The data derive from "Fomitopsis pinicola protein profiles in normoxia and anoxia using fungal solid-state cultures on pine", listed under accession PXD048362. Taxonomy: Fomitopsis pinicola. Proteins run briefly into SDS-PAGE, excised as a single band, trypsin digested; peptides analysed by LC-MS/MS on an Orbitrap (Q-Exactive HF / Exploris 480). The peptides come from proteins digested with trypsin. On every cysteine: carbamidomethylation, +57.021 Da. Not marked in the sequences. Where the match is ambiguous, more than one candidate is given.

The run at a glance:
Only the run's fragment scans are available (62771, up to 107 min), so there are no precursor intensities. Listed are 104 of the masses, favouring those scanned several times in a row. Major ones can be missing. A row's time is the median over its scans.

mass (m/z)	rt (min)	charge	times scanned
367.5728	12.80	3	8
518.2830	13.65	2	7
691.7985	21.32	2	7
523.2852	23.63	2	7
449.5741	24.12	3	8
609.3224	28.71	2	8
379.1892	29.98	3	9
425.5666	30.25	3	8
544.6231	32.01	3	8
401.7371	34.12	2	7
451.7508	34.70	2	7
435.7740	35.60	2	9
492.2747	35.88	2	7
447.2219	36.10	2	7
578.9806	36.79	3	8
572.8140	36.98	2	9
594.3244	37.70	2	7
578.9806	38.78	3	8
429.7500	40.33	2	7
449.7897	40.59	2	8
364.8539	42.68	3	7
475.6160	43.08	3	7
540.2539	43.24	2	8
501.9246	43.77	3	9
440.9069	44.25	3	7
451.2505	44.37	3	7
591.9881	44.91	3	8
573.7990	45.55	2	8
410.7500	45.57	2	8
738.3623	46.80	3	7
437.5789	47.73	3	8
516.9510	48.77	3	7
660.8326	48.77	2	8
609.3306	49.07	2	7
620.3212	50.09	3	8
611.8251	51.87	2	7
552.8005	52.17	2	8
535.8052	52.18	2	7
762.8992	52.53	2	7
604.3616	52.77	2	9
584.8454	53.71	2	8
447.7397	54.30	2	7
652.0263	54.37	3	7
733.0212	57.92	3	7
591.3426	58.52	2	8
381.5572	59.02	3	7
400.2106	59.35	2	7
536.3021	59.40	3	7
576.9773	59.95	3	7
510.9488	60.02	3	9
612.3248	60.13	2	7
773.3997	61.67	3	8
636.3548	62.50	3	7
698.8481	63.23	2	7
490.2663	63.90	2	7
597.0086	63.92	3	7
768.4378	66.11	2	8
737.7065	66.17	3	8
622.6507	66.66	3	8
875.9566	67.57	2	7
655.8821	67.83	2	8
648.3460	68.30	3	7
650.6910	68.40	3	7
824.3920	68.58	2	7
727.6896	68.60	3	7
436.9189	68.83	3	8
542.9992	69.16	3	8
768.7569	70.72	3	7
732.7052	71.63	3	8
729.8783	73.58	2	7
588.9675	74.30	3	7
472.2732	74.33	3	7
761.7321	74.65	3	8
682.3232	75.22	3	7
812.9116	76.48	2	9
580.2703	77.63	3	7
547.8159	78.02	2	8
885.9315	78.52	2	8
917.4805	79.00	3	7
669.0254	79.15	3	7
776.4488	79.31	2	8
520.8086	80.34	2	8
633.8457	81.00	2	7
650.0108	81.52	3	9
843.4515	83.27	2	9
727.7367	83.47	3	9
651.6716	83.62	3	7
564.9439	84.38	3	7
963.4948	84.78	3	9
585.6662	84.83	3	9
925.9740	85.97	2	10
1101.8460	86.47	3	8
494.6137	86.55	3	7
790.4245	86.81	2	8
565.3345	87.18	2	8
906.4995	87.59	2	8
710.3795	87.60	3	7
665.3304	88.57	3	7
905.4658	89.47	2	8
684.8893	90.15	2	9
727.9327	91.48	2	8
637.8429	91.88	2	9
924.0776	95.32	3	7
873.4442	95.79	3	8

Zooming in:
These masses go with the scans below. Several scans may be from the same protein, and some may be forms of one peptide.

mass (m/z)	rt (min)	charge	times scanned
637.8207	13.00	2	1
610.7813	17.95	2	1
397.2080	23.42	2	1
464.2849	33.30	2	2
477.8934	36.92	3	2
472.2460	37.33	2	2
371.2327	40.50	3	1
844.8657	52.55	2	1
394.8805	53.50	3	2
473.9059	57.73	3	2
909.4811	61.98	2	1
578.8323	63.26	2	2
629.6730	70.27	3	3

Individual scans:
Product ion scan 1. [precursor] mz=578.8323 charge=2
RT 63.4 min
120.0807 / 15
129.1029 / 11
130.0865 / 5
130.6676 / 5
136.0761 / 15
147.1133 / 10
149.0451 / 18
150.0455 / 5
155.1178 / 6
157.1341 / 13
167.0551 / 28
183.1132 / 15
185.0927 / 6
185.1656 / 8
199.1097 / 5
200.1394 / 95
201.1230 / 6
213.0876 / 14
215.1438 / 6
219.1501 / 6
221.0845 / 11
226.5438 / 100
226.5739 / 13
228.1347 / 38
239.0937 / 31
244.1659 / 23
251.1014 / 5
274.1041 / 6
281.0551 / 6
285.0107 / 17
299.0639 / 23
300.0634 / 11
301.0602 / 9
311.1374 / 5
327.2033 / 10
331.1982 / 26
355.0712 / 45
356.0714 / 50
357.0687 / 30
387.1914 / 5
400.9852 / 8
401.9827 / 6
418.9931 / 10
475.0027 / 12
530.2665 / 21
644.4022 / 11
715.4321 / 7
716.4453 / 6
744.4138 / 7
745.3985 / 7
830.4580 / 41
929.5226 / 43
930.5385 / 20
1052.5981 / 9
Explained peaks: 147.1133 y1 | 244.1659 y2 | 331.1982 y3 | 644.4022 y6 | 715.4321 y7 | 830.4580 y8 | 228.1347 b2 | 327.2033 b3 | 129.1029 y1-H2O | 130.0865 y1-NH3 | 200.1394 a2 | 274.1041 int DAS | 387.1914 int DASL
Possible sequences:
  NLVDASLLSPK (0.99)
From: Creatinase/aminopeptidase (FOMPIDRAFT_1025722, S8DQN6, Fomitopsis schrenkii)

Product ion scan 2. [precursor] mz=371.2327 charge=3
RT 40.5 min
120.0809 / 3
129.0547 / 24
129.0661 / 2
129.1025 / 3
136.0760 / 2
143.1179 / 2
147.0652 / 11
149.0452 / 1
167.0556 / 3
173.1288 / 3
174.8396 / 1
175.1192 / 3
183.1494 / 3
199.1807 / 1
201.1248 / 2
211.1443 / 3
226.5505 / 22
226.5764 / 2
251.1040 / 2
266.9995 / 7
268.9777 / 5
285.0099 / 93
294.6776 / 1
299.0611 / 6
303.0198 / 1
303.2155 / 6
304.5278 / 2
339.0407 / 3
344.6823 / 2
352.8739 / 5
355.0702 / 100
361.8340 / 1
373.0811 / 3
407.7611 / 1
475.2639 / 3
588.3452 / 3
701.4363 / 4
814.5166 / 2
Explained peaks: 175.1192 y1 | 303.2155 y2 | 475.2639 y4 | 588.3452 y5 | 294.6776 y5^2 | 701.4363 y6 | 814.5166 y7 | 407.7611 y7^2 | 304.5278 y8^3 | 201.1248 b2 | 173.1288 a2
Possible sequences:
  LSPLLLGDKR (0.90)
From: Creatinase/aminopeptidase (FOMPIDRAFT_1025722, S8DQN6, Fomitopsis schrenkii)

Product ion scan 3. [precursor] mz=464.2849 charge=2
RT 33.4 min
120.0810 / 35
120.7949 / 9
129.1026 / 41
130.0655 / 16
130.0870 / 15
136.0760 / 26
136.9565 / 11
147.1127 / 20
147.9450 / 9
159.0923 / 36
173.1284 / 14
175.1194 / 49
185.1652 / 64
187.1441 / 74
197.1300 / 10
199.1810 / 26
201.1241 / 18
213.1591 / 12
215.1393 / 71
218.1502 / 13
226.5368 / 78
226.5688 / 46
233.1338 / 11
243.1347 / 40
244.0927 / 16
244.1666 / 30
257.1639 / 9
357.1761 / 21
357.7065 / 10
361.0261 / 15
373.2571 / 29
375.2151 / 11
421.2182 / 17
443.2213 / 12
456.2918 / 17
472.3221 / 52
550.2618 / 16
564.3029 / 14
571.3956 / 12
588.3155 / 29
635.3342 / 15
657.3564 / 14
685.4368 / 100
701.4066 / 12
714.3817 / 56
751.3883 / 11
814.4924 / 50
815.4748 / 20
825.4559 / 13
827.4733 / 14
Explained peaks: 175.1194 y1 | 373.2571 y3 | 472.3221 y4 | 571.3956 y5 | 685.4368 y6 | 243.1347 b2 | 357.1761 b3 | 257.1639 y2-NH3 | 215.1393 a2
Possible sequences:
  IENVVVVR (0.99)
From: Creatinase/aminopeptidase (FOMPIDRAFT_1025722, S8DQN6, Fomitopsis schrenkii)

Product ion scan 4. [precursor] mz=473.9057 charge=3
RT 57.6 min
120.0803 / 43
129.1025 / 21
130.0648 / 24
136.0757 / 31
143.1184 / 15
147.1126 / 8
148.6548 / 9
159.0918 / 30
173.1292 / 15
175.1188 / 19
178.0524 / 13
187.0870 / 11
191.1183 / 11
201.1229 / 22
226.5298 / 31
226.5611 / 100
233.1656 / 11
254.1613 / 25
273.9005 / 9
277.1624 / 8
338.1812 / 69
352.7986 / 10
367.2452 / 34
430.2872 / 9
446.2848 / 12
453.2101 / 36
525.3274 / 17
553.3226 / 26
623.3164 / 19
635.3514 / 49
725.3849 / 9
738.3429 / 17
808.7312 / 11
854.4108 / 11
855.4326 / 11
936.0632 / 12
Explained peaks: 175.1188 y1 | 338.1812 y2 | 453.2101 y3 | 623.3164 y5 | 738.3429 y6 | 254.1613 b2 | 367.2452 b3 | 553.3226 b4 | 277.1624 b4^2 | 854.4108 b7 | 525.3274 a4 | 136.0757 imm Y | 159.0918 imm W
Possible sequences:
  RPLWEDGLDYR (0.99)
From: Creatinase/aminopeptidase (FOMPIDRAFT_1025722, S8DQN6, Fomitopsis schrenkii)

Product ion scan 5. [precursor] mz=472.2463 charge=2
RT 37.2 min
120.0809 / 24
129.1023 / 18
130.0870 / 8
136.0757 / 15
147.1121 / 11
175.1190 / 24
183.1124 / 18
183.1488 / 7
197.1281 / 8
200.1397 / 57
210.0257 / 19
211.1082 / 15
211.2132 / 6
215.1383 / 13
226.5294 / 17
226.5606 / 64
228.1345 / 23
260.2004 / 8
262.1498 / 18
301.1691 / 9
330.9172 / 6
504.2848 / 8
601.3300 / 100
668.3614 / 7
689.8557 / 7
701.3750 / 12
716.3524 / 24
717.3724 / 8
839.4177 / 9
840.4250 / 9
Explained peaks: 175.1190 y1 | 262.1498 y2 | 601.3300 y5 | 301.1691 y5^2 | 716.3524 y6 | 228.1345 b2 | 211.1082 b2-NH3 | 200.1397 a2
Possible sequences:
  NLDPLESR (0.99)
From: Creatinase/aminopeptidase (FOMPIDRAFT_1025722, S8DQN6, Fomitopsis schrenkii)

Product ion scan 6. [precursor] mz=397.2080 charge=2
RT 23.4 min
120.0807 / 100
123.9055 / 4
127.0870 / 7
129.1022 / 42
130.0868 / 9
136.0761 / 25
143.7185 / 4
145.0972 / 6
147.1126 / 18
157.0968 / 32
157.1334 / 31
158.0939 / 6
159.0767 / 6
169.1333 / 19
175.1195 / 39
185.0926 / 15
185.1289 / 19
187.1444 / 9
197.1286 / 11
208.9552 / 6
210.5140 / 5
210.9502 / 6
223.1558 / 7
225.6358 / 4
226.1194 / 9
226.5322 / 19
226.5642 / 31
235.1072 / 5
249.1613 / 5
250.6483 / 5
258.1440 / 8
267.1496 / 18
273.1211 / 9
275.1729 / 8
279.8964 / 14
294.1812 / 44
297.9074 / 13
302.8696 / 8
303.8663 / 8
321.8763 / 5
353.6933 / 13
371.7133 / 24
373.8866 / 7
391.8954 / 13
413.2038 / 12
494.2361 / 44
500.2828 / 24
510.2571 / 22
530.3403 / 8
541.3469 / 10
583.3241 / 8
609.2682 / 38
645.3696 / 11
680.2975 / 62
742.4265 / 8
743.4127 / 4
Explained peaks: 147.1126 y1 | 294.1812 y2 | 510.2571 y4 | 353.6933 y6^2 | 185.0926 b2 | 129.1022 y1-H2O | 130.0868 y1-NH3 | 157.0968 a2 | 413.2038 int PVTD | 120.0807 imm F
Possible sequences:
  SPVTDFK (0.80)
From: Creatinase/aminopeptidase (FOMPIDRAFT_1025722, S8DQN6, Fomitopsis schrenkii), if the peptide is right

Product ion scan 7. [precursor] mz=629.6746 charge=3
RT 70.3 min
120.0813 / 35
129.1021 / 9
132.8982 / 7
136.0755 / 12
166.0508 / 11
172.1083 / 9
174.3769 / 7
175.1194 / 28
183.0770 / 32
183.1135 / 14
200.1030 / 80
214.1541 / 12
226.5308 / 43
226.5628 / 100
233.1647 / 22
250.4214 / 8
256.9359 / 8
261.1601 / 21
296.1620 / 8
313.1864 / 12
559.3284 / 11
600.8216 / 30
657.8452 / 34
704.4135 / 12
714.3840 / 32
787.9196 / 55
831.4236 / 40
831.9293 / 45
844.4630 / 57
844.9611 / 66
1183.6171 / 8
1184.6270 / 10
Explained peaks: 175.1194 y1 | 559.3284 y4 | 600.8216 y10^2 | 657.8452 y11^2 | 714.3840 y12^2 | 787.9196 y13^2 | 844.4630 y14^2 | 200.1030 b2 | 313.1864 b3 | 1183.6171 y10-NH3 | 183.0770 b2-NH3 | 296.1620 b3-NH3 | 172.1083 a2 | 233.1647 int LF-CO | 261.1601 int LF | 120.0813 imm F | 844.9611 y14^2+i | 1184.6270 y10-NH3+i
Possible sequences:
  AQLFLNPTQVTDDLRR (0.90)
From: Creatinase/aminopeptidase (FOMPIDRAFT_1025722, S8DQN6, Fomitopsis schrenkii)

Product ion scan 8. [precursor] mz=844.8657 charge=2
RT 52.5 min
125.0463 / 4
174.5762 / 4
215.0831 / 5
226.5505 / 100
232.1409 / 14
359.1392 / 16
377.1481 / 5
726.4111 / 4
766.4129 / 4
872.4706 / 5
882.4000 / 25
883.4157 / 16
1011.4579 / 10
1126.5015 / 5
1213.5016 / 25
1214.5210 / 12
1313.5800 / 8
Explained peaks: 232.1409 y2 | 882.4000 y8 | 1011.4579 y9 | 1126.5015 y10 | 1213.5016 y11 | 377.1481 b4 | 359.1392 b4-H2O
Possible sequences:
  SGMTVSDEPGFYADGR (0.90)
From: Creatinase/aminopeptidase (FOMPIDRAFT_1025722, S8DQN6, Fomitopsis schrenkii)

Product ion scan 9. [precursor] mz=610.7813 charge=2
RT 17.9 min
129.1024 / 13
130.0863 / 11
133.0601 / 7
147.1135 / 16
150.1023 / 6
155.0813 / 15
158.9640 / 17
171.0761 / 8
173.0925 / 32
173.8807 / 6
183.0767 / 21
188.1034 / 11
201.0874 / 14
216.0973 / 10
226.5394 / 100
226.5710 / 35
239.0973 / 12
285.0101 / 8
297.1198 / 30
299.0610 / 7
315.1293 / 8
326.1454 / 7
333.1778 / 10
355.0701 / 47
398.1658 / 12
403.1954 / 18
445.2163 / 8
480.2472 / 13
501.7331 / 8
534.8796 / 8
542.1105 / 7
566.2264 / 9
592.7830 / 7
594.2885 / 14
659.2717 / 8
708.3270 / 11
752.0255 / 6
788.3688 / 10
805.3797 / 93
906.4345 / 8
Explained peaks: 147.1135 y1 | 333.1778 y3 | 480.2472 y4 | 594.2885 y5 | 708.3270 y6 | 805.3797 y7 | 403.1954 y7^2 | 906.4345 y8 | 201.0874 b2 | 315.1293 b3 | 129.1024 y1-H2O | 130.0863 y1-NH3 | 788.3688 y7-NH3 | 501.7331 y9-H2O^2 | 183.0767 b2-H2O | 297.1198 b3-H2O | 398.1658 b4-H2O | 173.0925 a2 | 188.1034 int NT-CO | 216.0973 int NT | 326.1454 int PNN
Possible sequences:
  EANTPNNFGEK (0.99)
From: Creatinase/aminopeptidase (FOMPIDRAFT_1025722, S8DQN6, Fomitopsis schrenkii)

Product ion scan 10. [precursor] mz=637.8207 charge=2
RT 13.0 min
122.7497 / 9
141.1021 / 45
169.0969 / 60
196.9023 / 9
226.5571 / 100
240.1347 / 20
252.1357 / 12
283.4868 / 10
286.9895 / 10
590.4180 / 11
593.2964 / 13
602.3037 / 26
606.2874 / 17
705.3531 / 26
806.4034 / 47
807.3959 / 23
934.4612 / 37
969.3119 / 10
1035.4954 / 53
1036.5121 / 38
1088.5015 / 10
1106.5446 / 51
Explained peaks: 606.2874 y5 | 705.3531 y6 | 806.4034 y7 | 934.4612 y8 | 1106.5446 y10 | 602.3037 y11^2 | 169.0969 b2 | 240.1347 b3 | 593.2964 y11-H2O^2 | 141.1021 a2
Possible sequences:
  APATQTVNTSER (0.99)
From: Creatinase/aminopeptidase (FOMPIDRAFT_1025722, S8DQN6, Fomitopsis schrenkii)

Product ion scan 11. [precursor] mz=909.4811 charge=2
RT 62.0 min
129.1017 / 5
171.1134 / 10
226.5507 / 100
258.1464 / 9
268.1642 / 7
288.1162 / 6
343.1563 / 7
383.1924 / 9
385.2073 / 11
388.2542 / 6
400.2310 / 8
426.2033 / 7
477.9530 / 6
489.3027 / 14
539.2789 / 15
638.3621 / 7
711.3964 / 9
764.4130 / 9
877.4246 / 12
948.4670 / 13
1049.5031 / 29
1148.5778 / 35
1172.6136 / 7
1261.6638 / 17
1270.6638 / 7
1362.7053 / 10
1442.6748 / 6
Explained peaks: 388.2542 y3 | 489.3027 y4 | 877.4246 y8 | 948.4670 y9 | 1049.5031 y10 | 1148.5778 y11 | 1261.6638 y12 | 1362.7053 y13 | 171.1134 b2 | 385.2073 b4 | 129.1017 y1-H2O | 258.1464 y2-NH3 | 539.2789 b6-H2O | 288.1162 int DAT
Possible sequences:
  IGVDATIVTASDADTIQK (0.99)
From: Creatinase/aminopeptidase (FOMPIDRAFT_1025722, S8DQN6, Fomitopsis schrenkii)

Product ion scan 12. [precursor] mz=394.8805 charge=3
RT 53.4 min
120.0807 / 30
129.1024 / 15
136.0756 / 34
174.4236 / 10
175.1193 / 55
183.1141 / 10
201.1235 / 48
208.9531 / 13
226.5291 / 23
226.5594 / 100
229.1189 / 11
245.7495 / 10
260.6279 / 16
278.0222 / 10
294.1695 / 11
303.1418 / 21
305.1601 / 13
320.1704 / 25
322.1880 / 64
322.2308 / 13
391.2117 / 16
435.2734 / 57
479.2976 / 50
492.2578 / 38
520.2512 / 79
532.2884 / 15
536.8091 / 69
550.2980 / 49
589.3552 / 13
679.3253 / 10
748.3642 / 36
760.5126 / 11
Explained peaks: 175.1193 y1 | 322.1880 y2 | 435.2734 y3 | 550.2980 y4 | 320.1704 b2 | 391.2117 b3 | 520.2512 b4 | 260.6279 b4^2 | 748.3642 b6 | 305.1601 y2-NH3 | 532.2884 y4-H2O | 303.1418 b2-NH3 | 492.2578 a4 | 201.1235 int LD-CO | 229.1189 int LD | 120.0807 imm F | 136.0756 imm Y
Possible sequences:
  YRAELDLFR (0.99)
From: Creatinase/aminopeptidase (FOMPIDRAFT_1025722, S8DQN6, Fomitopsis schrenkii)

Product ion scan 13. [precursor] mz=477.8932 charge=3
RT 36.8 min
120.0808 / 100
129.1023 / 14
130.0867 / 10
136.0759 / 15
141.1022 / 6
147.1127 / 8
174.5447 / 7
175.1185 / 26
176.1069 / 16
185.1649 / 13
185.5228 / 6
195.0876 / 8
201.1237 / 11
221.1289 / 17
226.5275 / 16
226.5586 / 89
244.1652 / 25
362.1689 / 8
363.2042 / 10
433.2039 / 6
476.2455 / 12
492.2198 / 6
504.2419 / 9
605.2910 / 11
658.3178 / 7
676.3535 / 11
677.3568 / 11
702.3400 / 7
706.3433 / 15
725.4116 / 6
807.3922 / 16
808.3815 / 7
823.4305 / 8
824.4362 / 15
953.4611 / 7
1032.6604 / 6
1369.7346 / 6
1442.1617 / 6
Explained peaks: 175.1185 y1 | 433.2039 y3 | 504.2419 y4 | 605.2910 y5 | 702.3400 y6 | 120.0808 imm F
Possible sequences:
  TWHFGTPTAEER (0.90)
From: Creatinase/aminopeptidase (FOMPIDRAFT_1025722, S8DQN6, Fomitopsis schrenkii)

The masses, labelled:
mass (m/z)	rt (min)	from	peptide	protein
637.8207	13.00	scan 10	APATQTVNTSER	Creatinase/aminopeptidase (S8DQN6)
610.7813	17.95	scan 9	EANTPNNFGEK	Creatinase/aminopeptidase (S8DQN6)
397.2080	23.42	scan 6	SPVTDFK (uncertain)	Creatinase/aminopeptidase (S8DQN6), if the peptide is right
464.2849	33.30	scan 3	IENVVVVR	Creatinase/aminopeptidase (S8DQN6)
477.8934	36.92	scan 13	TWHFGTPTAEER	Creatinase/aminopeptidase (S8DQN6)
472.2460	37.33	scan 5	NLDPLESR	Creatinase/aminopeptidase (S8DQN6)
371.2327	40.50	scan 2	LSPLLLGDKR	Creatinase/aminopeptidase (S8DQN6)
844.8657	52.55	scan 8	SGMTVSDEPGFYADGR	Creatinase/aminopeptidase (S8DQN6)
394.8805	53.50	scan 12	YRAELDLFR	Creatinase/aminopeptidase (S8DQN6)
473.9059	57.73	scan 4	RPLWEDGLDYR	Creatinase/aminopeptidase (S8DQN6)
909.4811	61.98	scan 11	IGVDATIVTASDADTIQK	Creatinase/aminopeptidase (S8DQN6)
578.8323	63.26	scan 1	NLVDASLLSPK	Creatinase/aminopeptidase (S8DQN6)
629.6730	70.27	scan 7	AQLFLNPTQVTDDLRR	Creatinase/aminopeptidase (S8DQN6)

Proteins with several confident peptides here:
- Scans 1, 2, 3, 4, 5, 7, 8, 9, 10, 11, 12 and 13: 12 peptides of Creatinase/aminopeptidase (FOMPIDRAFT_1025722, S8DQN6, Fomitopsis schrenkii). These scans cover residues 2-13, 118-143, 234-249, 370-378, 431-442, 475-485, 518-533, 538-556, 572-582 and 598-607 of its 620 residues. Scan 6 may belong here too.